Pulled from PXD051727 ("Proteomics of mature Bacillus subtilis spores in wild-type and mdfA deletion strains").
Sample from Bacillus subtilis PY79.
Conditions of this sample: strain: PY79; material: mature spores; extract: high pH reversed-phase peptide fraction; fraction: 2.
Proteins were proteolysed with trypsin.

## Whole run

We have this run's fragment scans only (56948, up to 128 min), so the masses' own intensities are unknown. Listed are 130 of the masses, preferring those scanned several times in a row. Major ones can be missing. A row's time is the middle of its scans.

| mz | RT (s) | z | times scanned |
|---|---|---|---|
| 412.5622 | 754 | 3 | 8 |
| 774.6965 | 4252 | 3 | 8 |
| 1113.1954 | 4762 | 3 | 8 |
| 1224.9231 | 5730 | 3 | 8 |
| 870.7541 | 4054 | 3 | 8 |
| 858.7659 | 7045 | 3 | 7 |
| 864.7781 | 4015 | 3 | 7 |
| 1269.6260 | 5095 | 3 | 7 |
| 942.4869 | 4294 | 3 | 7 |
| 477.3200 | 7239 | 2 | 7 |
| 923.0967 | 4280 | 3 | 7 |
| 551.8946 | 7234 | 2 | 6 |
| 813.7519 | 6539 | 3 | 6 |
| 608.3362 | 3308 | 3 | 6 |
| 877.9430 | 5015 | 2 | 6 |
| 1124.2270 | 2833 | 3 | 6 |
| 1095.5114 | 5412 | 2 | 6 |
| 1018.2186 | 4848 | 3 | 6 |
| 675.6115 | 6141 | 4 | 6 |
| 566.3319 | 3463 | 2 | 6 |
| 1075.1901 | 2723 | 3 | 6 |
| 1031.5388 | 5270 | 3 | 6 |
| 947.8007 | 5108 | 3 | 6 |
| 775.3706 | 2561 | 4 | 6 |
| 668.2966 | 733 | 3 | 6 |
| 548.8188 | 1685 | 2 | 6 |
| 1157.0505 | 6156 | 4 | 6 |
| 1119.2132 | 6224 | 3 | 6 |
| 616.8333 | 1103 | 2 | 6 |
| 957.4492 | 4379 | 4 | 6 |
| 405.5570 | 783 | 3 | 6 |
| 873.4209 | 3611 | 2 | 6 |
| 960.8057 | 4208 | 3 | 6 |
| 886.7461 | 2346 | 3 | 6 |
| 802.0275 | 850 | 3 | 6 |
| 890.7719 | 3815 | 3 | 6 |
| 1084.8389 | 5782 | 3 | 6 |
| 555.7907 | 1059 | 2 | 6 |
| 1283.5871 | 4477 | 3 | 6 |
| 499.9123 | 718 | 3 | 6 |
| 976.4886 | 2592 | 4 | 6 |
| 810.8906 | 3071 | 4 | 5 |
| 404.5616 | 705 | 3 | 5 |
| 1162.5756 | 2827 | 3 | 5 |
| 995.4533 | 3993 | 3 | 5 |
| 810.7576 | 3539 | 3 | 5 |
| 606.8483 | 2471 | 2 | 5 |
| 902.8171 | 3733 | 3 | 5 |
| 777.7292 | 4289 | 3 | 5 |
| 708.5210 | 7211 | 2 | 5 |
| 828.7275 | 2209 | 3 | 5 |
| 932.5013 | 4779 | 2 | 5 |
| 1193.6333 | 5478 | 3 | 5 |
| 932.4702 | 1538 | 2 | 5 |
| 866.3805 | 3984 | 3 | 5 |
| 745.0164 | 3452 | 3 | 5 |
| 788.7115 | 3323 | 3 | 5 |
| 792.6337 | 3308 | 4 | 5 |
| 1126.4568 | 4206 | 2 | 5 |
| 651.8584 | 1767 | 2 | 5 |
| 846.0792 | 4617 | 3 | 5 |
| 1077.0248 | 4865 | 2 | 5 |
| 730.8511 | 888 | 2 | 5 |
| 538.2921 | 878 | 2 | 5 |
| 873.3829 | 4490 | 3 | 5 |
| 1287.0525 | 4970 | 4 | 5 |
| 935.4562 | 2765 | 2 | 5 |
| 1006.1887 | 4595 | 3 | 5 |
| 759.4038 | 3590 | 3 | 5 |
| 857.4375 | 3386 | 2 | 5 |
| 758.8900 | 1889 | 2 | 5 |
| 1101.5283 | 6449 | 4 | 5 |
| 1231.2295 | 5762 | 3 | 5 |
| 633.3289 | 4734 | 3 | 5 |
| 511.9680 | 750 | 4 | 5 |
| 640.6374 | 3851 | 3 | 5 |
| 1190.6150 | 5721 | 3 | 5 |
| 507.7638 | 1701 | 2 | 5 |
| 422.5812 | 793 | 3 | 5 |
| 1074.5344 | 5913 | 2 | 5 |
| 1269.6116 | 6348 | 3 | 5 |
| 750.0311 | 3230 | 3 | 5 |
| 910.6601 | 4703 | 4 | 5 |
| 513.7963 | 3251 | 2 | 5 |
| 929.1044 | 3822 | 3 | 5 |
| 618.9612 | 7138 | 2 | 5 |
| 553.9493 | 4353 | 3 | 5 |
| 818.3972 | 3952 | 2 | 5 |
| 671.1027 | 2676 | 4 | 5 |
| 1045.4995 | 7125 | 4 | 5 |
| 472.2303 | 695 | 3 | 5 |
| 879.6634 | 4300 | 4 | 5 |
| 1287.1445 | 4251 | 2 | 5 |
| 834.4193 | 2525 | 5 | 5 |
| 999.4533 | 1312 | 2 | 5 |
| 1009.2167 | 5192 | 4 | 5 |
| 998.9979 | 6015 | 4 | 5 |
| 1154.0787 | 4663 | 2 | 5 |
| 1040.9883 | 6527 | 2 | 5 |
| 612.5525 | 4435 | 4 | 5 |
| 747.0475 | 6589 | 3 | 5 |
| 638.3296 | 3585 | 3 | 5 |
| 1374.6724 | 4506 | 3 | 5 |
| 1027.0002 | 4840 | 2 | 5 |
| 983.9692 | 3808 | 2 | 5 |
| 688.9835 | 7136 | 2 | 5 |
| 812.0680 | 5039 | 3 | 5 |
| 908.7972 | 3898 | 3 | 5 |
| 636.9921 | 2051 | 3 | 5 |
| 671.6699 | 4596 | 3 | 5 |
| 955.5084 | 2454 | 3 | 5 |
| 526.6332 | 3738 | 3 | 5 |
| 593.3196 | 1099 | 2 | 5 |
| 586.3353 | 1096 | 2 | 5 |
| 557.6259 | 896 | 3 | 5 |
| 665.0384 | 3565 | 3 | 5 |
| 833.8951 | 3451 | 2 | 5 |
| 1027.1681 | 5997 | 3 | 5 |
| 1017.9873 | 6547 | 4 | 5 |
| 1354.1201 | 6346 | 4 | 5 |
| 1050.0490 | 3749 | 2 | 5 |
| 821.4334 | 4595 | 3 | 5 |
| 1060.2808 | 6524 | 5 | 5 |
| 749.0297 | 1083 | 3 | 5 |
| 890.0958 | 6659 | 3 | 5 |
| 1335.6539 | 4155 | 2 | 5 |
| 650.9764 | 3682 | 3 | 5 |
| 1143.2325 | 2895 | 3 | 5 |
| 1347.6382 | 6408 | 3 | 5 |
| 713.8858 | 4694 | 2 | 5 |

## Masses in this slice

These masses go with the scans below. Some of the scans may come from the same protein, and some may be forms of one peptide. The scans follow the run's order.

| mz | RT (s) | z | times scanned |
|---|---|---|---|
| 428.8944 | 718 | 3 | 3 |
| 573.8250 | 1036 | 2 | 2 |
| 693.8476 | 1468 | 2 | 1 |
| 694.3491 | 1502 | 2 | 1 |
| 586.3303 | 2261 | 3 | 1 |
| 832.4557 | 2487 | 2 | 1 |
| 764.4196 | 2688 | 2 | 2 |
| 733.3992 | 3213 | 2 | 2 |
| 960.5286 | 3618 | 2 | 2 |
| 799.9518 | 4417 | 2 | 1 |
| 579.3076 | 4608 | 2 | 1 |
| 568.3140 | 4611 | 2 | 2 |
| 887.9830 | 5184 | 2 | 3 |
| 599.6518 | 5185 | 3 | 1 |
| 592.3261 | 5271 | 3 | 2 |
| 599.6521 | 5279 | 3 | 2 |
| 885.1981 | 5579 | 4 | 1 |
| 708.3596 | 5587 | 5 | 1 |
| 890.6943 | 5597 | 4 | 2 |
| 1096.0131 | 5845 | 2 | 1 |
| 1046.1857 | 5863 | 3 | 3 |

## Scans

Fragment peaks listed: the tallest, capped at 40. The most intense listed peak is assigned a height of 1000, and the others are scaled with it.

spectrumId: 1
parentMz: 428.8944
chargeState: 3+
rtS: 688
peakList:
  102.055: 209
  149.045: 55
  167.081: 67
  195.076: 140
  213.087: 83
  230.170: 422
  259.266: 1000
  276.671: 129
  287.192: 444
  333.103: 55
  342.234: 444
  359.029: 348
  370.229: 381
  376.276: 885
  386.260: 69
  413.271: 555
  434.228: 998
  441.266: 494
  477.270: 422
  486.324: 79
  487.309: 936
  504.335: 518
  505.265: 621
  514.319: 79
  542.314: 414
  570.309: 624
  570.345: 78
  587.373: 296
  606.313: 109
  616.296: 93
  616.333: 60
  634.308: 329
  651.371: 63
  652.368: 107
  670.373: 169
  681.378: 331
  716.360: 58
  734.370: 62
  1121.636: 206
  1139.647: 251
Candidate peptides: {"[TMT6plex]-GM[Oxidation]AEM[Oxidation]QK[TMT6plex]": "very high, 99%"}
Protein: Pyridoxal 5'-phosphate synthase subunit PdxS (pdxS, P37527)
Identified fragments: 102.055 [Imm-E]; 230.170 [tag ion]; 287.192 [b1]; 370.229 [b2-CH4SO]; 376.276 [y1]; 434.228 [b2]; 441.266 [b3-CH4SO]; 477.270 [a3]; 486.324 [y2-H2O]; 487.309 [y2-NH3]; 504.335 [y2]; 505.265 [b3]; 570.309 [b4-CH4SO]; 587.373 [y3-CH4SO]; 606.313 [a4]; 616.296 [b4-H2O]; 634.308 [b4]; 651.371 [y3]

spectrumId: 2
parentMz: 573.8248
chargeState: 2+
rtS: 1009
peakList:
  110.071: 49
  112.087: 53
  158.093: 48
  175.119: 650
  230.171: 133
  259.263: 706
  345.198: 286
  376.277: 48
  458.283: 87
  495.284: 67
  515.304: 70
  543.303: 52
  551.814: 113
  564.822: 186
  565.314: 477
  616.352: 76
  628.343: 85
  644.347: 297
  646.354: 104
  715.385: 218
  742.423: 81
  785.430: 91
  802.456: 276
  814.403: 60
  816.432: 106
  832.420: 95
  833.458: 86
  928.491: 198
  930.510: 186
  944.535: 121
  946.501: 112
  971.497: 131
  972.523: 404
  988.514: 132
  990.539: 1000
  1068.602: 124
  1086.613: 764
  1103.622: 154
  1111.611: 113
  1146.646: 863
Candidate peptides: {"[TMT6plex]-DLGEATRR": "very high, 99%"}
Protein: Pyridoxal 5'-phosphate synthase subunit PdxS (pdxS, P37527)
Identified fragments: 112.087 [Imm-R-NH3]; 158.093 [y1-NH3]; 175.119 [y1]; 230.171 [tag ion]; 345.198 [b1]; 458.283 [b2]; 515.304 [b3]; 564.822 [precursor-H2O++]; 565.314 [precursor-NH3++]; 616.352 [a4]; 644.347 [b4]; 715.385 [b5]; 785.430 [y7-NH3]; 802.456 [y7]; 816.432 [b6]; 1146.646 [precursor]

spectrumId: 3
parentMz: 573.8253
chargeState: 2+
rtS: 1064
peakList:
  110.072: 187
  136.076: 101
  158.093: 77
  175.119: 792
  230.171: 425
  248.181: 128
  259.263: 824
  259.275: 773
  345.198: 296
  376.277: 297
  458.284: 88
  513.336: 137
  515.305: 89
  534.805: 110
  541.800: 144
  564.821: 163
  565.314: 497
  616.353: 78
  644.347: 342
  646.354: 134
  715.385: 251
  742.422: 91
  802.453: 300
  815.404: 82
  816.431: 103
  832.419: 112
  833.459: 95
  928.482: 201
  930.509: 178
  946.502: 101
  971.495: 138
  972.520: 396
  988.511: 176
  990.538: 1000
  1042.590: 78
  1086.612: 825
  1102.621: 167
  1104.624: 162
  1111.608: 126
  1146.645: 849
The same precursor as scan 2. Shared peaks include that scan's b1, b2, b3, b4, b5, b6, y1 and y7.
Candidate peptides: {"[TMT6plex]-DLGEATRR": "very high, 99%"}
Protein: Pyridoxal 5'-phosphate synthase subunit PdxS (pdxS, P37527)
Identified fragments: 158.093 [y1-NH3]; 175.119 [y1]; 230.171 [tag ion]; 345.198 [b1]; 458.284 [b2]; 515.305 [b3]; 564.821 [precursor-H2O++]; 565.314 [precursor-NH3++]; 616.353 [a4]; 644.347 [b4]; 715.385 [b5]; 802.453 [y7]; 816.431 [b6]; 1146.645 [precursor]

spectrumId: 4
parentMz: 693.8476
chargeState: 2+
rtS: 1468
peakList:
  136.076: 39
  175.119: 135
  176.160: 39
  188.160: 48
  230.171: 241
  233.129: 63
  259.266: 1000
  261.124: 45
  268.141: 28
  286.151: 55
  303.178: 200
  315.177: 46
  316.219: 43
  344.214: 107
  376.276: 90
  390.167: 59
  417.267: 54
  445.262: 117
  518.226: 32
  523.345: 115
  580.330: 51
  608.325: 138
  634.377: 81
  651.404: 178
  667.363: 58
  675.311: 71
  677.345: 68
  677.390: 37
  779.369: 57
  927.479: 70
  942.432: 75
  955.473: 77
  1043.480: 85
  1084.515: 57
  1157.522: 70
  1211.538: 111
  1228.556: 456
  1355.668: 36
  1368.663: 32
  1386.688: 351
Candidate peptides: {"[TMT6plex]-NTYSPYEQR": "very high, 99%"}
Protein: Uncharacterized protein YwcH (ywcH, P39606)
Identified fragments: 136.076 [Imm-Y]; 175.119 [y1]; 230.171 [tag ion]; 286.151 [y2-NH3]; 303.178 [y2]; 316.219 [a1]; 344.214 [b1]; 390.167 [PYE internal]; 417.267 [a2]; 445.262 [b2]; 518.226 [PYEQ internal]; 580.330 [a3]; 608.325 [b3]; 675.311 [y5-NH3]; 677.345 [b4-H2O]; 779.369 [y6]; 927.479 [a6]; 942.432 [y7]; 955.473 [b6]; 1043.480 [y8]; 1084.515 [b7]; 1386.688 [precursor]

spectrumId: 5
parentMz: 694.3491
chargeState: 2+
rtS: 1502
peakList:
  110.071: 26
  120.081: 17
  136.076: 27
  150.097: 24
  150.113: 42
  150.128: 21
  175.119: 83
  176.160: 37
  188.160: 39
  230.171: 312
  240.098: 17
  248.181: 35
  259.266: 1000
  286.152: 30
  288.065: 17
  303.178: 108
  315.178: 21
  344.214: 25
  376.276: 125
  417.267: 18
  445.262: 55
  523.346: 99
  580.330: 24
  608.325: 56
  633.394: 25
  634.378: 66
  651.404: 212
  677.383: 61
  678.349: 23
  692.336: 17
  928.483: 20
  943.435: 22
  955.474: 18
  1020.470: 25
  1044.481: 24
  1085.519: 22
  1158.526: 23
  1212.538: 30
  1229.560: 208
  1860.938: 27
Candidate peptides: {"[TMT6plex]-NTYSPYEQR isolated at M+1": "high, 90%"}
Protein: Uncharacterized protein YwcH (ywcH, P39606)
Identified fragments: 136.076 [Imm-Y]; 175.119 [y1]; 230.171 [tag ion]; 286.152 [y2-NH3]; 303.178 [y2]; 344.214 [b1]; 417.267 [a2]; 445.262 [b2]; 580.330 [a3]; 608.325 [b3]; 692.336 [y5]; 955.474 [b6]

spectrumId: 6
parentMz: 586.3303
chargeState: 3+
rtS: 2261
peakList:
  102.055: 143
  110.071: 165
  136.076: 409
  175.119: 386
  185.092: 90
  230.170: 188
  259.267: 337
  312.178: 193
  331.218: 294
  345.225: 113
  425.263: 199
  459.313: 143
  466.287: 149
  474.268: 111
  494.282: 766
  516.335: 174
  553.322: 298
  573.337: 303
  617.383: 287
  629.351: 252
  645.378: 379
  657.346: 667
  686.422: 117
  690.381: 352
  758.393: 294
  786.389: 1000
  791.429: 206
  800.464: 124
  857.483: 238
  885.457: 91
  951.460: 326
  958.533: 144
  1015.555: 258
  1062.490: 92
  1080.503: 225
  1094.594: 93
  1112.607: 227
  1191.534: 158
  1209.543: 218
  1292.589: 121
Candidate peptides: {"TK[TMT6plex]GEPGTGNIVEAVR": "very high, 99%"}
Protein: Pyridoxal 5'-phosphate synthase subunit PdxS (pdxS, P37527)
Identified fragments: 102.055 [Imm-E]; 175.119 [y1]; 230.170 [tag ion]; 345.225 [y3]; 459.313 [b2]; 474.268 [y4]; 516.335 [b3]; 573.337 [y5]; 617.383 [a4]; 645.378 [b4]; 686.422 [y6]; 800.464 [y7]; 857.483 [y8]; 958.533 [y9]; 1015.555 [y10]; 1094.594 [y11-H2O]; 1112.607 [y11]

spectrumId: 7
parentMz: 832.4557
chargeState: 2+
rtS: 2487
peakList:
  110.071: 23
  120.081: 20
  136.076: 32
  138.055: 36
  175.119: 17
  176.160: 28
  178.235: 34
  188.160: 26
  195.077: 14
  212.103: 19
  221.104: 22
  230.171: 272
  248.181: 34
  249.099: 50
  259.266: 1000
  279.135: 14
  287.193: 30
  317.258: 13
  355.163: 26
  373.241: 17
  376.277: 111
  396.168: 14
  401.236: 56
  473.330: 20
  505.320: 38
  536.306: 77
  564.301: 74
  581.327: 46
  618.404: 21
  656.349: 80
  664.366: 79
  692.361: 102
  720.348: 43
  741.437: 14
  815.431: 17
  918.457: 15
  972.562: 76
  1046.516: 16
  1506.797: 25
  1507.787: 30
Candidate peptides: {"[TMT6plex]-GNYQPEQLEK[TMT6plex]": "very high, 99%"}
Protein: Na(+)/H(+) antiporter subunit A (mrpA, Q9K2S2)
Identified fragments: 136.076 [Imm-Y]; 230.171 [tag ion]; 287.193 [b1]; 355.163 [QPE internal]; 373.241 [a2]; 376.277 [y1]; 401.236 [b2]; 505.320 [y2]; 536.306 [a3]; 564.301 [b3]; 618.404 [y3]; 664.366 [a4]; 692.361 [b4]; 918.457 [b6]; 972.562 [y6]; 1046.516 [b7]

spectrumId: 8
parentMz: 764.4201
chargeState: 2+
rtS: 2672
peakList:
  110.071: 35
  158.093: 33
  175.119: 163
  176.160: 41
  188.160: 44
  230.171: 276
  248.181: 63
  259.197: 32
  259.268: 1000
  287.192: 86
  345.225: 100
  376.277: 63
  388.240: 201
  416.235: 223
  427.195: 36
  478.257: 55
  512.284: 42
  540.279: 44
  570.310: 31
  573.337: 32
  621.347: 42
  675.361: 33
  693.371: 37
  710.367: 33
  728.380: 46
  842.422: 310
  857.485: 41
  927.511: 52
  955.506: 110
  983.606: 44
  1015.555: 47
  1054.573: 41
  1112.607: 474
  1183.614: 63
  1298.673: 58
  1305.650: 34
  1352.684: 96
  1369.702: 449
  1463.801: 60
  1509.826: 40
Against scan 6, this peptide measures about 229.14 Da lighter. The peaks in common include scan 6's y1, y3, y5, y8, y10 and y11. Shifted by that mass: scan 6's b3 to 287.192 (b1 here), b4 to 416.235 (b2 here).
Candidate peptides: {"[TMT6plex]-GEPGTGNIVEAVR": "very high, 99%"}
Protein: Pyridoxal 5'-phosphate synthase subunit PdxS (pdxS, P37527)
Identified fragments: 158.093 [y1-NH3]; 175.119 [y1]; 230.171 [tag ion]; 259.197 [a1]; 287.192 [b1]; 345.225 [y3]; 388.240 [a2]; 416.235 [b2]; 427.195 [PGTGN internal]; 540.279 [PGTGNI internal]; 570.310 [b4]; 573.337 [y5]; 710.367 [b6-H2O]; 728.380 [b6]; 842.422 [b7]; 857.485 [y8]; 927.511 [a8]; 955.506 [b8]; 1015.555 [y10]; 1054.573 [b9]; 1112.607 [y11]; 1183.614 [b10]

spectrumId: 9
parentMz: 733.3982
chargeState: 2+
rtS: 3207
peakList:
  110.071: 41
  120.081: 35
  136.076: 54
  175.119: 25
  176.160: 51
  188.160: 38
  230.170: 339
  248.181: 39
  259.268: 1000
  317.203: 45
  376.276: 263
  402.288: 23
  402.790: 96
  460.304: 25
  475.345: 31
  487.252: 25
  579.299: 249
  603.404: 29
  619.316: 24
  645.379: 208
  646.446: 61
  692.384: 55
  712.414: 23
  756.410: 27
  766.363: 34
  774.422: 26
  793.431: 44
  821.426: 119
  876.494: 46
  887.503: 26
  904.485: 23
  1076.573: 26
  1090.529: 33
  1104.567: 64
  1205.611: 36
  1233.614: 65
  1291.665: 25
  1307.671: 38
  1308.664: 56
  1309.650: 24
Candidate peptides: {"[TMT6plex]-SFDIEPGDK[TMT6plex]": "very high, 99%"}
Protein: Protein phosphatase PrpC (prpC, O34779)
Identified fragments: 120.081 [Imm-F]; 230.170 [tag ion]; 317.203 [b1]; 376.276 [y1]; 579.299 [b3]; 645.379 [y4]; 692.384 [b4]; 756.410 [y5-H2O]; 774.422 [y5]; 793.431 [a5]; 821.426 [b5]; 887.503 [y6]; 1090.529 [b8]

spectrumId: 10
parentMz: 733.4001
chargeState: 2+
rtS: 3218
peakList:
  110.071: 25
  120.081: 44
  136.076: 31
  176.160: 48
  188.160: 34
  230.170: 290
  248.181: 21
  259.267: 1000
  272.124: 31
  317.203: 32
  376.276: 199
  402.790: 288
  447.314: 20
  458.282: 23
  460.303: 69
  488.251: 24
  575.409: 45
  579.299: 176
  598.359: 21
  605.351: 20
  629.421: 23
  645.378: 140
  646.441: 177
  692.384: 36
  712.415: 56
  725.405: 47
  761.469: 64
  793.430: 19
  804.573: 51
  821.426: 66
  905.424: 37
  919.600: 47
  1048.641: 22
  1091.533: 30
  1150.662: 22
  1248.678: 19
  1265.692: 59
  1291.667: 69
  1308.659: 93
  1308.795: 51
The same precursor as scan 9 and at about the same time. The peaks in common include scan 9's b1, b3, b4, b5, y1 and y4.
Candidate peptides: {"[TMT6plex]-SFDIEPGDK[TMT6plex]": "very high, 99%"}
Protein: Protein phosphatase PrpC (prpC, O34779)
Identified fragments: 120.081 [Imm-F]; 230.170 [tag ion]; 317.203 [b1]; 376.276 [y1]; 579.299 [b3]; 645.378 [y4]; 692.384 [b4]; 793.430 [a5]; 821.426 [b5]

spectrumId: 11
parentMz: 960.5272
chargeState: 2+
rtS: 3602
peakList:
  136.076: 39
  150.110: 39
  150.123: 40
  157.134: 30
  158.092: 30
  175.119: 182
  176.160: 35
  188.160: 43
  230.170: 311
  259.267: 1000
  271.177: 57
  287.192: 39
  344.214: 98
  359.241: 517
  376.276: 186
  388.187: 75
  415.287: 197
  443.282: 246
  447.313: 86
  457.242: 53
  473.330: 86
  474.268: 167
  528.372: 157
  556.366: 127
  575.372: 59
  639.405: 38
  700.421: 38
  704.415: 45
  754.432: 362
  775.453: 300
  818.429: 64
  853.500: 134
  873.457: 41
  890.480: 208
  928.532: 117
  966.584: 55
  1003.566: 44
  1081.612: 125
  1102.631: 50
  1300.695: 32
Candidate peptides: {"[TMT6plex]-GGVIM[Oxidation]DVIN[Deamidated]AEQAK[TMT6plex]": "very high, 99%"}
Protein: Pyridoxal 5'-phosphate synthase subunit PdxS (pdxS, P37527)
Identified fragments: 230.170 [tag ion]; 287.192 [b1]; 344.214 [b2]; 376.276 [y1]; 415.287 [a3]; 443.282 [b3]; 447.313 [y2]; 528.372 [a4]; 556.366 [b4]; 575.372 [y3]; 639.405 [b5-CH4SO]; 704.415 [y4]; 754.432 [b6-CH4SO]; 775.453 [y5]; 818.429 [b6]; 853.500 [b7-CH4SO]; 873.457 [y6-NH3]; 890.480 [y6]; 928.532 [precursor-CH4SO++]; 966.584 [b8-CH4SO]; 1003.566 [y7]; 1081.612 [b9-CH4SO]; 1102.631 [y8]; 1300.695 [y10-CH4SO]

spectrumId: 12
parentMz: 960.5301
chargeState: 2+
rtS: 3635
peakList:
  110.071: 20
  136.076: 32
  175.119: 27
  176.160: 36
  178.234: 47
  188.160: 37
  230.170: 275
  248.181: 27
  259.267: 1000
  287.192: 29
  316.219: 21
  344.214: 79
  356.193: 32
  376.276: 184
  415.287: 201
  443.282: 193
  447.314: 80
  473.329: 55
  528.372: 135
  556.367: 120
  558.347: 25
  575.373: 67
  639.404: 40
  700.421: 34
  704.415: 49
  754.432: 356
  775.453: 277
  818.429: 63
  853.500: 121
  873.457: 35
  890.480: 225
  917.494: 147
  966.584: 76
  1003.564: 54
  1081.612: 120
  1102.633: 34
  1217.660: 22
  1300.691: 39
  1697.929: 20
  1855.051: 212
The same precursor as scan 11. Shared peaks include scan 11's y1, y2, y3, y4, y5, y6, y7 and y8.
Candidate peptides: {"[TMT6plex]-GGVIM[Oxidation]DVIN[Deamidated]AEQAK[TMT6plex]": "very high, 99%"}
Protein: Pyridoxal 5'-phosphate synthase subunit PdxS (pdxS, P37527)
Identified fragments: 230.170 [tag ion]; 287.192 [b1]; 316.219 [a2]; 344.214 [b2]; 376.276 [y1]; 415.287 [a3]; 443.282 [b3]; 447.314 [y2]; 528.372 [a4]; 556.367 [b4]; 558.347 [y3-NH3]; 575.373 [y3]; 639.404 [b5-CH4SO]; 704.415 [y4]; 754.432 [b6-CH4SO]; 775.453 [y5]; 818.429 [b6]; 853.500 [b7-CH4SO]; 873.457 [y6-NH3]; 890.480 [y6]; 917.494 [b7]; 966.584 [b8-CH4SO]; 1003.564 [y7]; 1081.612 [b9-CH4SO]; 1102.633 [y8]; 1217.660 [y9]; 1300.691 [y10-CH4SO]

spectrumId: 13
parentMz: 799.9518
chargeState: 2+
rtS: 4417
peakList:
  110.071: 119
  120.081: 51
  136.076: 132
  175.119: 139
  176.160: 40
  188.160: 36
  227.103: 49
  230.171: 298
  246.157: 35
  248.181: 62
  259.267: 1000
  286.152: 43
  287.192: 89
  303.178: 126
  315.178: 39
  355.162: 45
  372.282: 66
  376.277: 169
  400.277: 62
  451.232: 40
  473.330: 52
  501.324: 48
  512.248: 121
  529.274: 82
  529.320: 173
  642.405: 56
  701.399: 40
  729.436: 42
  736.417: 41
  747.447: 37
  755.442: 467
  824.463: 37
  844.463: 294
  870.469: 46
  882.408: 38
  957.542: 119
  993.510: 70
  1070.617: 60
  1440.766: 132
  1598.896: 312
Candidate peptides: {"[TMT6plex]-GIEISN[Deamidated]LLPEQR": "very high, 99%"}
Protein: Pyridoxal 5'-phosphate synthase subunit PdxS (pdxS, P37527)
Identified fragments: 175.119 [y1]; 227.103 [PE internal]; 230.171 [tag ion]; 286.152 [y2-NH3]; 287.192 [b1]; 303.178 [y2]; 355.162 [PEQ internal]; 372.282 [a2]; 400.277 [b2]; 501.324 [a3]; 512.248 [y4-NH3]; 529.274 [y4]; 529.320 [b3]; 642.405 [b4]; 729.436 [b5]; 755.442 [y6]; 844.463 [b6]; 870.469 [y7]; 957.542 [b7]; 1598.896 [precursor]

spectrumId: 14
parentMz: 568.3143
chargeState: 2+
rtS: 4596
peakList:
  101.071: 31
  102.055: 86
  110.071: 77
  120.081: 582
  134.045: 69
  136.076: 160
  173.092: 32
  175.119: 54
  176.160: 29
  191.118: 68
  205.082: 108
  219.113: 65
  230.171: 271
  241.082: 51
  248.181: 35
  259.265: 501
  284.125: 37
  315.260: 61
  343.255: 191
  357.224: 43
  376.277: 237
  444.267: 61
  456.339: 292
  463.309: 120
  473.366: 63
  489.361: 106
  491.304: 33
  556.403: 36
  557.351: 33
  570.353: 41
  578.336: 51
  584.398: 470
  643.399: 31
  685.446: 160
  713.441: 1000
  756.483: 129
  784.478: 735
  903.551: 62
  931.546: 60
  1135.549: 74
Candidate peptides: {"[TMT6plex]-LLQEAFAD": "very high, 99%"}
Protein: Uncharacterized protein YwcH (ywcH, P39606)
Identified fragments: 101.071 [Imm-Q]; 102.055 [Imm-E]; 120.081 [Imm-F]; 134.045 [y1]; 191.118 [AF-CO internal]; 205.082 [y2]; 219.113 [AF internal]; 230.171 [tag ion]; 315.260 [a1]; 343.255 [b1]; 456.339 [b2]; 556.403 [a3]; 584.398 [b3]; 685.446 [a4]; 713.441 [b4]; 756.483 [a5]; 784.478 [b5]; 903.551 [a6]; 931.546 [b6]

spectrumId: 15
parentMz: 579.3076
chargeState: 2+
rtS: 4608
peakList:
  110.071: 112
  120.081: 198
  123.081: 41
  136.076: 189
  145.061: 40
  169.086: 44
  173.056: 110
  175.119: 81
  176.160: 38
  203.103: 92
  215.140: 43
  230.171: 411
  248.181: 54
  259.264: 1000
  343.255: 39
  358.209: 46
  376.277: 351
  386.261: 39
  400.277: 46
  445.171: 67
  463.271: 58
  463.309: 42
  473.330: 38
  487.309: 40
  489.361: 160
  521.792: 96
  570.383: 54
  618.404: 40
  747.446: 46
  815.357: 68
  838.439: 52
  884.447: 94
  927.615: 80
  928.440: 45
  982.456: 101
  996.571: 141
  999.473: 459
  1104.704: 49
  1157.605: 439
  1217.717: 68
Candidate peptides: no reliable match

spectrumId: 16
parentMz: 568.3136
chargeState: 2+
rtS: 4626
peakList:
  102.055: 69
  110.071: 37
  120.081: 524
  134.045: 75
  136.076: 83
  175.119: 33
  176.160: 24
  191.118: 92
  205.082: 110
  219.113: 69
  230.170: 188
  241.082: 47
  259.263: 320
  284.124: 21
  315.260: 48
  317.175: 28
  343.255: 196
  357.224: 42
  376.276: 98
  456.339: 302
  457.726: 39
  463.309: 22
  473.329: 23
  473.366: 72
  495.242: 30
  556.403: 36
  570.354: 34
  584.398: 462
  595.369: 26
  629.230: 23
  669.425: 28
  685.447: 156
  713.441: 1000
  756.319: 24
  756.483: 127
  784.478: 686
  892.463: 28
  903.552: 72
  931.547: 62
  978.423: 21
Same precursor as scan 14. Shared peaks include scan 14's b1, b2, b3, b4, b5, b6, y1 and y2.
Candidate peptides: {"[TMT6plex]-LLQEAFAD": "very high, 99%"}
Protein: Uncharacterized protein YwcH (ywcH, P39606)
Identified fragments: 102.055 [Imm-E]; 120.081 [Imm-F]; 134.045 [y1]; 191.118 [AF-CO internal]; 205.082 [y2]; 219.113 [AF internal]; 230.170 [tag ion]; 315.260 [a1]; 343.255 [b1]; 456.339 [b2]; 556.403 [a3]; 584.398 [b3]; 685.447 [a4]; 713.441 [b4]; 756.483 [a5]; 784.478 [b5]; 903.552 [a6]; 931.547 [b6]

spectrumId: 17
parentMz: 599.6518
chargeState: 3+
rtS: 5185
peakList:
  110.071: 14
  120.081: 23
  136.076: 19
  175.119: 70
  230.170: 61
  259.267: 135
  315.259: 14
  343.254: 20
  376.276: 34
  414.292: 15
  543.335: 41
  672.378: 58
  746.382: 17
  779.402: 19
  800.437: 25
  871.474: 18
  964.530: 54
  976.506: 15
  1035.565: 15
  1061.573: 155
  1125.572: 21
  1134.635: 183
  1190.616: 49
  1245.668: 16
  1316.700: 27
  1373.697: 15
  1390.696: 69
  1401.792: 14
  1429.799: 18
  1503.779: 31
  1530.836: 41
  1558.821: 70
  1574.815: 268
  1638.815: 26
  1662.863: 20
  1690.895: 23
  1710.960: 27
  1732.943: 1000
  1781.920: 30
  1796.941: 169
Candidate peptides: {"[TMT6plex]-IAEEAGAVAVM[Oxidation]ALER and a sodium ion in place of a proton (+21.982 Da), position not fixed by the fragments": "low, 40%"}
Protein: Pyridoxal 5'-phosphate synthase subunit PdxS (pdxS, P37527), if the peptide is right
Identified fragments: 175.119 [y1]; 230.170 [tag ion]; 315.259 [a1]; 343.254 [b1]; 414.292 [b2]; 543.335 [b3]; 672.378 [b4]; 800.437 [b6]; 871.474 [b7]; 1061.573 [y11-CH4SO]; 1125.572 [y11]; 1190.616 [y12-CH4SO]; 1390.696 [y14-CH4SO]; 1796.941 [precursor]

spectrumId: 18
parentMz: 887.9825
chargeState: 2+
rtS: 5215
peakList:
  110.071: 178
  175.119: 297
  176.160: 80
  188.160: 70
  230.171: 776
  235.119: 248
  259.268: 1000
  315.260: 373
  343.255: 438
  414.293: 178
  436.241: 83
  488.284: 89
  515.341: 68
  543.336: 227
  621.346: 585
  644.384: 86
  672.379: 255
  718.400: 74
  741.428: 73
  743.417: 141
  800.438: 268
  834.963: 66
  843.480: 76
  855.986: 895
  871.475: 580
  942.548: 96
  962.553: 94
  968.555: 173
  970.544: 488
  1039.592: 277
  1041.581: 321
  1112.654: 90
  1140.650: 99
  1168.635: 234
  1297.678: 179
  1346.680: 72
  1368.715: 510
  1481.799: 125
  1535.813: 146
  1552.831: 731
Candidate peptides: {"[TMT6plex]-IAEEAGAVAVM[Oxidation]ALER": "very high, 99%"}
Protein: Pyridoxal 5'-phosphate synthase subunit PdxS (pdxS, P37527)
Identified fragments: 175.119 [y1]; 230.171 [tag ion]; 315.260 [a1]; 343.255 [b1]; 414.293 [b2]; 488.284 [y4]; 515.341 [a3]; 543.336 [b3]; 644.384 [a4]; 672.379 [b4]; 741.428 [y7-CH4SO]; 743.417 [b5]; 800.438 [b6]; 843.480 [a7]; 855.986 [precursor-CH4SO++]; 871.475 [b7]; 942.548 [a8]; 968.555 [y10-CH4SO]; 970.544 [b8]; 1039.592 [y11-CH4SO]; 1041.581 [b9]; 1112.654 [a10]; 1140.650 [b10]; 1168.635 [y12-CH4SO]; 1297.678 [y13-CH4SO]; 1368.715 [y14-CH4SO]

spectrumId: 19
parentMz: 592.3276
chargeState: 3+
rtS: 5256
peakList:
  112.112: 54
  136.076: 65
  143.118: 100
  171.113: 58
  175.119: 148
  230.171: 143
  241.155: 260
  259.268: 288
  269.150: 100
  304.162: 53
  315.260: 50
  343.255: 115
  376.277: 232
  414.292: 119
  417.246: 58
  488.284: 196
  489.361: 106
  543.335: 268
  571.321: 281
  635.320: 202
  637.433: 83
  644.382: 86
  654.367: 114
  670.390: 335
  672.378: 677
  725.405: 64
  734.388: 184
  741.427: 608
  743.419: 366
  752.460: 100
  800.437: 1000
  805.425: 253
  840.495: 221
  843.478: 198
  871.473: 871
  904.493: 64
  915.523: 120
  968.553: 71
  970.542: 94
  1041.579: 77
Same neutral mass as scan 18, at another charge. Recurring here: scan 18's b4, b5, b6, b7, b8, b9, y1 and y4.
Candidate peptides: {"[TMT6plex]-IAEEAGAVAVM[Oxidation]ALER": "high, 90%"}
Protein: Pyridoxal 5'-phosphate synthase subunit PdxS (pdxS, P37527)
Identified fragments: 143.118 [AV-CO internal]; 171.113 [AV internal]; 175.119 [y1]; 230.171 [tag ion]; 304.162 [y2]; 315.260 [a1]; 343.255 [b1]; 414.292 [b2]; 417.246 [y3]; 488.284 [y4]; 543.335 [b3]; 571.321 [y5-CH4SO]; 635.320 [y5]; 644.382 [a4]; 654.367 [b4-H2O]; 670.390 [y6-CH4SO]; 672.378 [b4]; 725.405 [b5-H2O]; 734.388 [y6]; 741.427 [y7-CH4SO]; 743.419 [b5]; 800.437 [b6]; 805.425 [y7]; 840.495 [y8-CH4SO]; 843.478 [a7]; 871.473 [b7]; 904.493 [y8]; 968.553 [y10-CH4SO]; 970.542 [b8]; 1041.579 [b9]

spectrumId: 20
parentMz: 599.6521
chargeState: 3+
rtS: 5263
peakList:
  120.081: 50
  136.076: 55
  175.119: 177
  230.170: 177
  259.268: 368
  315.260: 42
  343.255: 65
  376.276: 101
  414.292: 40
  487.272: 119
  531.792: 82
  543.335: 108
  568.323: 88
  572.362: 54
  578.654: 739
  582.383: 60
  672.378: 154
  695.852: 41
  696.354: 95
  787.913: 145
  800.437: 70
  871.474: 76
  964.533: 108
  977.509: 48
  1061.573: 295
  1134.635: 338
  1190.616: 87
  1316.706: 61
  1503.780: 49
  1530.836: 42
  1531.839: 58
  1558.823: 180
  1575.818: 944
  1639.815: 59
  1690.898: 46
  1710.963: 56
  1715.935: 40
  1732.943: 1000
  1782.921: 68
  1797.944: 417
Candidate peptides: {"[TMT6plex]-IAEEAGAVAVM[Oxidation]ALER with a sodium ion in place of a proton (+21.982 Da) (unlocalised)": "low, 40%"}
Protein: Pyridoxal 5'-phosphate synthase subunit PdxS (pdxS, P37527), if the peptide is right
Identified fragments: 175.119 [y1]; 230.170 [tag ion]; 315.260 [a1]; 343.255 [b1]; 414.292 [b2]; 543.335 [b3]; 672.378 [b4]; 800.437 [b6]; 871.474 [b7]; 1061.573 [y11-CH4SO]; 1190.616 [y12-CH4SO]; 1558.823 [b14-CH4SO]

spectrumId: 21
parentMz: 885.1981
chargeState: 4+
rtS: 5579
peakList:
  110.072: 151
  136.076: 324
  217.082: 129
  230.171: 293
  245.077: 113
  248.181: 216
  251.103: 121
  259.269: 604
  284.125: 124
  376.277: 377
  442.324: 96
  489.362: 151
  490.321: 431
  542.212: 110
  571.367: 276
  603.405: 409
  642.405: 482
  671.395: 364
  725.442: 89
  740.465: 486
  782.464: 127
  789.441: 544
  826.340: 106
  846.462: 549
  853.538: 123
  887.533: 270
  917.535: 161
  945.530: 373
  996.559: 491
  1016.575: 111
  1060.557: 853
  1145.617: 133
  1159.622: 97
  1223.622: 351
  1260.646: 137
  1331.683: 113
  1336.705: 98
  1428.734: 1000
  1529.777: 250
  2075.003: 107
Candidate peptides: {"[TMT6plex]-VLEAM[Oxidation]GVDYIDESEVLTPADEEFHLNK[TMT6plex]": "very high, 99%"}
Protein: Pyridoxal 5'-phosphate synthase subunit PdxS (pdxS, P37527)
Identified fragments: 110.072 [Imm-H]; 136.076 [Imm-Y]; 217.082 [ES internal]; 230.171 [tag ion]; 245.077 [DE internal]; 284.125 [PAD internal]; 376.277 [y1]; 442.324 [b2]; 490.321 [y2]; 542.212 [PADEE internal]; 571.367 [b3]; 603.405 [y3]; 642.405 [b4]; 725.442 [b5-CH4SO]; 740.465 [y4]; 782.464 [b6-CH4SO]; 789.441 [b5]; 846.462 [b6]; 887.533 [y5]; 917.535 [a7]; 945.530 [b7]; 996.559 [b8-CH4SO]; 1016.575 [y6]; 1060.557 [b8]; 1145.617 [y7]; 1159.622 [b9-CH4SO]; 1223.622 [b9]; 1260.646 [y8]; 1331.683 [y9]; 1336.705 [b10]; 1428.734 [y10]; 1529.777 [y11]

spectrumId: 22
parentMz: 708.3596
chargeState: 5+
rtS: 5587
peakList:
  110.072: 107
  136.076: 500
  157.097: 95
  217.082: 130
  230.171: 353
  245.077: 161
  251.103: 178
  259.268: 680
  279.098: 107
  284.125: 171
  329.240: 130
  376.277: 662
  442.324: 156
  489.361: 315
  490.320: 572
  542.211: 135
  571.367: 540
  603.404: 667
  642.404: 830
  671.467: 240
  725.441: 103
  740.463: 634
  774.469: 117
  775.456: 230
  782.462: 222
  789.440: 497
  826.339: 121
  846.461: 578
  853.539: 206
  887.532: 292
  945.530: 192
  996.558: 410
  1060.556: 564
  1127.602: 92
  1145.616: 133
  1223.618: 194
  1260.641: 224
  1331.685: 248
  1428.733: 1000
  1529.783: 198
Same neutral mass as scan 21, in a different charge state and at about the same time. Recurring here: scan 21's y3, y4, y5, y7, y8, y9, y10 and y11.
Candidate peptides: {"[TMT6plex]-VLEAM[Oxidation]GVDYIDESEVLTPADEEFHLNK[TMT6plex]": "very high, 99%"}
Protein: Pyridoxal 5'-phosphate synthase subunit PdxS (pdxS, P37527)
Identified fragments: 110.072 [Imm-H]; 136.076 [Imm-Y]; 157.097 [GV internal]; 217.082 [ES internal]; 230.171 [tag ion]; 245.077 [DE internal]; 251.103 [DY-CO internal]; 279.098 [DY internal]; 284.125 [PAD internal]; 329.240 [b1]; 376.277 [y1]; 442.324 [b2]; 490.320 [y2]; 542.211 [PADEE internal]; 571.367 [b3]; 603.404 [y3]; 642.404 [b4]; 725.441 [b5-CH4SO]; 740.463 [y4]; 782.462 [b6-CH4SO]; 789.440 [b5]; 846.461 [b6]; 887.532 [y5]; 945.530 [b7]; 996.558 [b8-CH4SO]; 1060.556 [b8]; 1127.602 [y7-H2O]; 1145.616 [y7]; 1223.618 [b9]; 1260.641 [y8]; 1331.685 [y9]; 1428.733 [y10]; 1529.783 [y11]

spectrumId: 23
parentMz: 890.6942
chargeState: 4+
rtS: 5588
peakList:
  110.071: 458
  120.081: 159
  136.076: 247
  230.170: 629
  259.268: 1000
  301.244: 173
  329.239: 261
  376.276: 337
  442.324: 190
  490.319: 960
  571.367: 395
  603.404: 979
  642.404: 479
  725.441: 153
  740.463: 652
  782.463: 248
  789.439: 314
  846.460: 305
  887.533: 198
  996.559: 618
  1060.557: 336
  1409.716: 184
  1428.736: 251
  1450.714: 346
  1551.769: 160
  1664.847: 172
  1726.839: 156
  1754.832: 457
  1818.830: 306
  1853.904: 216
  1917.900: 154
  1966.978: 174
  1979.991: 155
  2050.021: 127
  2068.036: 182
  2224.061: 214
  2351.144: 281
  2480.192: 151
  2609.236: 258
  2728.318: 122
Against scan 21, the neutral mass is about 21.98 Da heavier. The peaks in common include that scan's b6, b8, y1, y2, y3, y4, y5 and y10.
Candidate peptides: {"[TMT6plex]-VLEAM[Oxidation]GVDYIDESEVLTPADEEFHLNK[TMT6plex] with a sodium ion in place of a proton (+21.982 Da) (unlocalised)": "high, 90%"}
Protein: Pyridoxal 5'-phosphate synthase subunit PdxS (pdxS, P37527)
Identified fragments: 110.071 [Imm-H]; 120.081 [Imm-F]; 136.076 [Imm-Y]; 230.170 [tag ion]; 301.244 [a1]; 329.239 [b1]; 376.276 [y1]; 442.324 [b2]; 490.319 [y2]; 571.367 [b3]; 603.404 [y3]; 642.404 [b4]; 725.441 [b5-CH4SO]; 740.463 [y4]; 782.463 [b6-CH4SO]; 789.439 [b5]; 846.460 [b6]; 887.533 [y5]; 996.559 [b8-CH4SO]; 1060.557 [b8]; 1409.716 [b11-CH4SO]; 1428.736 [y10]; 1754.832 [b14-CH4SO]; 1818.830 [b14]; 1853.904 [b15-CH4SO]; 1917.900 [b15]; 1966.978 [b16-CH4SO]; 2068.036 [b17-CH4SO]; 2224.061 [y17]; 2351.144 [b20-CH4SO]; 2480.192 [b21-CH4SO]; 2609.236 [b22-CH4SO]

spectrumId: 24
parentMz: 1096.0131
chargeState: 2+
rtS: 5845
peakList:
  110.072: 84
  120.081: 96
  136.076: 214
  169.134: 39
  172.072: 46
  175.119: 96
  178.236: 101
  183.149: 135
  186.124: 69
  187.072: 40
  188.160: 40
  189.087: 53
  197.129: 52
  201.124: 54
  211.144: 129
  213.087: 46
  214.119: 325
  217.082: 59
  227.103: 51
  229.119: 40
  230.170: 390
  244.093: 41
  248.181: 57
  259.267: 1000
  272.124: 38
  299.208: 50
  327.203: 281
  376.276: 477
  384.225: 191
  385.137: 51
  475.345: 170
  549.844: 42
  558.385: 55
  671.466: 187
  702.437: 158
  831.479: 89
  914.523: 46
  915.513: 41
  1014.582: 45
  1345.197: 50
Candidate peptides: not identified

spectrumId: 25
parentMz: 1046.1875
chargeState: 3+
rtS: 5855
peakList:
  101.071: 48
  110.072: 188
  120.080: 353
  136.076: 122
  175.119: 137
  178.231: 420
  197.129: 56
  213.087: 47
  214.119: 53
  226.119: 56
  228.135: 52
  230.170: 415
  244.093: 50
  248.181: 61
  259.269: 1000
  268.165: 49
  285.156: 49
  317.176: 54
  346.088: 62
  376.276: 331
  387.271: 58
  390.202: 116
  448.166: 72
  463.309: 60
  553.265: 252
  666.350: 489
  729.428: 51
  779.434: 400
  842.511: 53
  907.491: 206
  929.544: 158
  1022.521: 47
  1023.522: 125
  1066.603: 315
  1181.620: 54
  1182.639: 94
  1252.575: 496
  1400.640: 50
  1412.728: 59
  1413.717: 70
Candidate peptides: {"[TMT6plex]-C[Carbamidomethyl]YLLQDDDFVQVTEDHSLVNELVR": "very high, 99%"}
Protein: Protein phosphatase PrpC (prpC, O34779)
Identified fragments: 101.071 [Imm-Q]; 110.072 [Imm-H]; 120.080 [Imm-F]; 136.076 [Imm-Y]; 175.119 [y1]; 214.119 [VN internal]; 228.135 [VQ internal]; 230.170 [tag ion]; 244.093 [QD internal]; 346.088 [DDD internal]; 387.271 [y3]; 390.202 [b1]; 553.265 [b2]; 666.350 [b3]; 729.428 [y6]; 779.434 [b4]; 842.511 [y7]; 907.491 [b5]; 929.544 [y8]; 1022.521 [b6]; 1066.603 [y9]; 1181.620 [y10]; 1252.575 [b8]

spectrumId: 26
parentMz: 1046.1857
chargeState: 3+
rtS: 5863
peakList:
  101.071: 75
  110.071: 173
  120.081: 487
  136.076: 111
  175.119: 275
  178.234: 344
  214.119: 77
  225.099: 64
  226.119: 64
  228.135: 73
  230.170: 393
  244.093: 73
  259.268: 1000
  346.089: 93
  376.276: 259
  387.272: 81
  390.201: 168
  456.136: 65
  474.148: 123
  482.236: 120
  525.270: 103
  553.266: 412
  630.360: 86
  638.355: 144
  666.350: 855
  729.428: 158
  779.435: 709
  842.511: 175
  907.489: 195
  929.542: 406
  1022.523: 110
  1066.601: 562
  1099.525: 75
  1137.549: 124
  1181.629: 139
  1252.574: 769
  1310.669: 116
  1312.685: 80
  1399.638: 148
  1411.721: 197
The same precursor as scan 25 and at about the same time. The peaks in common include that scan's b8, y1, y3, y6, y7, y8, y9 and y10.
Candidate peptides: {"[TMT6plex]-C[Carbamidomethyl]YLLQDDDFVQVTEDHSLVNELVR": "very high, 99%"}
Protein: Protein phosphatase PrpC (prpC, O34779)
Identified fragments: 101.071 [Imm-Q]; 110.071 [Imm-H]; 120.081 [Imm-F]; 136.076 [Imm-Y]; 175.119 [y1]; 214.119 [VN internal]; 225.099 [HS internal]; 228.135 [VQ internal]; 230.170 [tag ion]; 244.093 [QD internal]; 346.089 [DDD internal]; 387.272 [y3]; 390.201 [b1]; 474.148 [QDDD internal]; 525.270 [a2]; 553.266 [b2]; 630.360 [y5]; 638.355 [a3]; 666.350 [b3]; 729.428 [y6]; 779.435 [b4]; 842.511 [y7]; 907.489 [b5]; 929.542 [y8]; 1022.523 [b6]; 1066.601 [y9]; 1137.549 [b7]; 1181.629 [y10]; 1252.574 [b8]; 1310.669 [y11]; 1399.638 [b9]; 1411.721 [y12]

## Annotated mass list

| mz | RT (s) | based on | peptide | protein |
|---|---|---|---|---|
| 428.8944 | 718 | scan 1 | [TMT6plex]-GM[Oxidation]AEM[Oxidation]QK[TMT6plex] | pdxS |
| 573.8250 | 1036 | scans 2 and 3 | [TMT6plex]-DLGEATRR | pdxS |
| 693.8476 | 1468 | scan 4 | [TMT6plex]-NTYSPYEQR | ywcH |
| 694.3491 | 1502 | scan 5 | [TMT6plex]-NTYSPYEQR isolated at M+1 | ywcH |
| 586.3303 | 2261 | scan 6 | TK[TMT6plex]GEPGTGNIVEAVR | pdxS |
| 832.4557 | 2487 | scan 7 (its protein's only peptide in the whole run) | [TMT6plex]-GNYQPEQLEK[TMT6plex] | mrpA (rests on one peptide) |
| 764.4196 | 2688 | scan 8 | [TMT6plex]-GEPGTGNIVEAVR | pdxS |
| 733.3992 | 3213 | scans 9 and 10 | [TMT6plex]-SFDIEPGDK[TMT6plex] | prpC |
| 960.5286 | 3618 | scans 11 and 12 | [TMT6plex]-GGVIM[Oxidation]DVIN[Deamidated]AEQAK[TMT6plex] | pdxS |
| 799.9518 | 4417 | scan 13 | [TMT6plex]-GIEISN[Deamidated]LLPEQR | pdxS |
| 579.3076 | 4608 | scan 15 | no label | - |
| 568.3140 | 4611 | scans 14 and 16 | [TMT6plex]-LLQEAFAD | ywcH |
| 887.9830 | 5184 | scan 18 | [TMT6plex]-IAEEAGAVAVM[Oxidation]ALER | pdxS |
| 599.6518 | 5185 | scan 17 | [TMT6plex]-IAEEAGAVAVM[Oxidation]ALER with a sodium ion in place of a proton (+21.982 Da); the site is not settled (only a guess) | pdxS, if the peptide is right |
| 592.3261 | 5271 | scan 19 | [TMT6plex]-IAEEAGAVAVM[Oxidation]ALER | pdxS |
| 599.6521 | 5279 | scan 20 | [TMT6plex]-IAEEAGAVAVM[Oxidation]ALER + a sodium ion in place of a proton (+21.982 Da) (site open) (only a guess) | pdxS, if the peptide is right |
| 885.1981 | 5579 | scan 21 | [TMT6plex]-VLEAM[Oxidation]GVDYIDESEVLTPADEEFHLNK[TMT6plex] | pdxS |
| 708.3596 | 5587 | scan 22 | [TMT6plex]-VLEAM[Oxidation]GVDYIDESEVLTPADEEFHLNK[TMT6plex] | pdxS |
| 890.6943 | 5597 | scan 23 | [TMT6plex]-VLEAM[Oxidation]GVDYIDESEVLTPADEEFHLNK[TMT6plex] and a sodium ion in place of a proton (+21.982 Da), position not fixed by the fragments | pdxS |
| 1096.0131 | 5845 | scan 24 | no label | - |
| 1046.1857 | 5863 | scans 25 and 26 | [TMT6plex]-C[Carbamidomethyl]YLLQDDDFVQVTEDHSLVNELVR | prpC |

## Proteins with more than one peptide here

- Scans 1, 2, 3, 6, 8, 11, 12, 13, 18, 19, 21, 22 and 23: 8 peptides of Pyridoxal 5'-phosphate synthase subunit PdxS (pdxS, P37527). These scans cover residues 12-47, 92-118, 131-138, 148-162 and 277-288 of its 294 residues. Scans 17 and 20 may belong here too.
- Scans 4, 5, 14 and 16: 2 peptides of Uncharacterized protein YwcH (ywcH, P39606). These scans cover residues 267-275 and 326-333 of its 333 residues.
- Scans 9, 10, 25 and 26: 2 peptides of Protein phosphatase PrpC (prpC, O34779). These scans cover residues 124-147 and 181-189 of its 254 residues.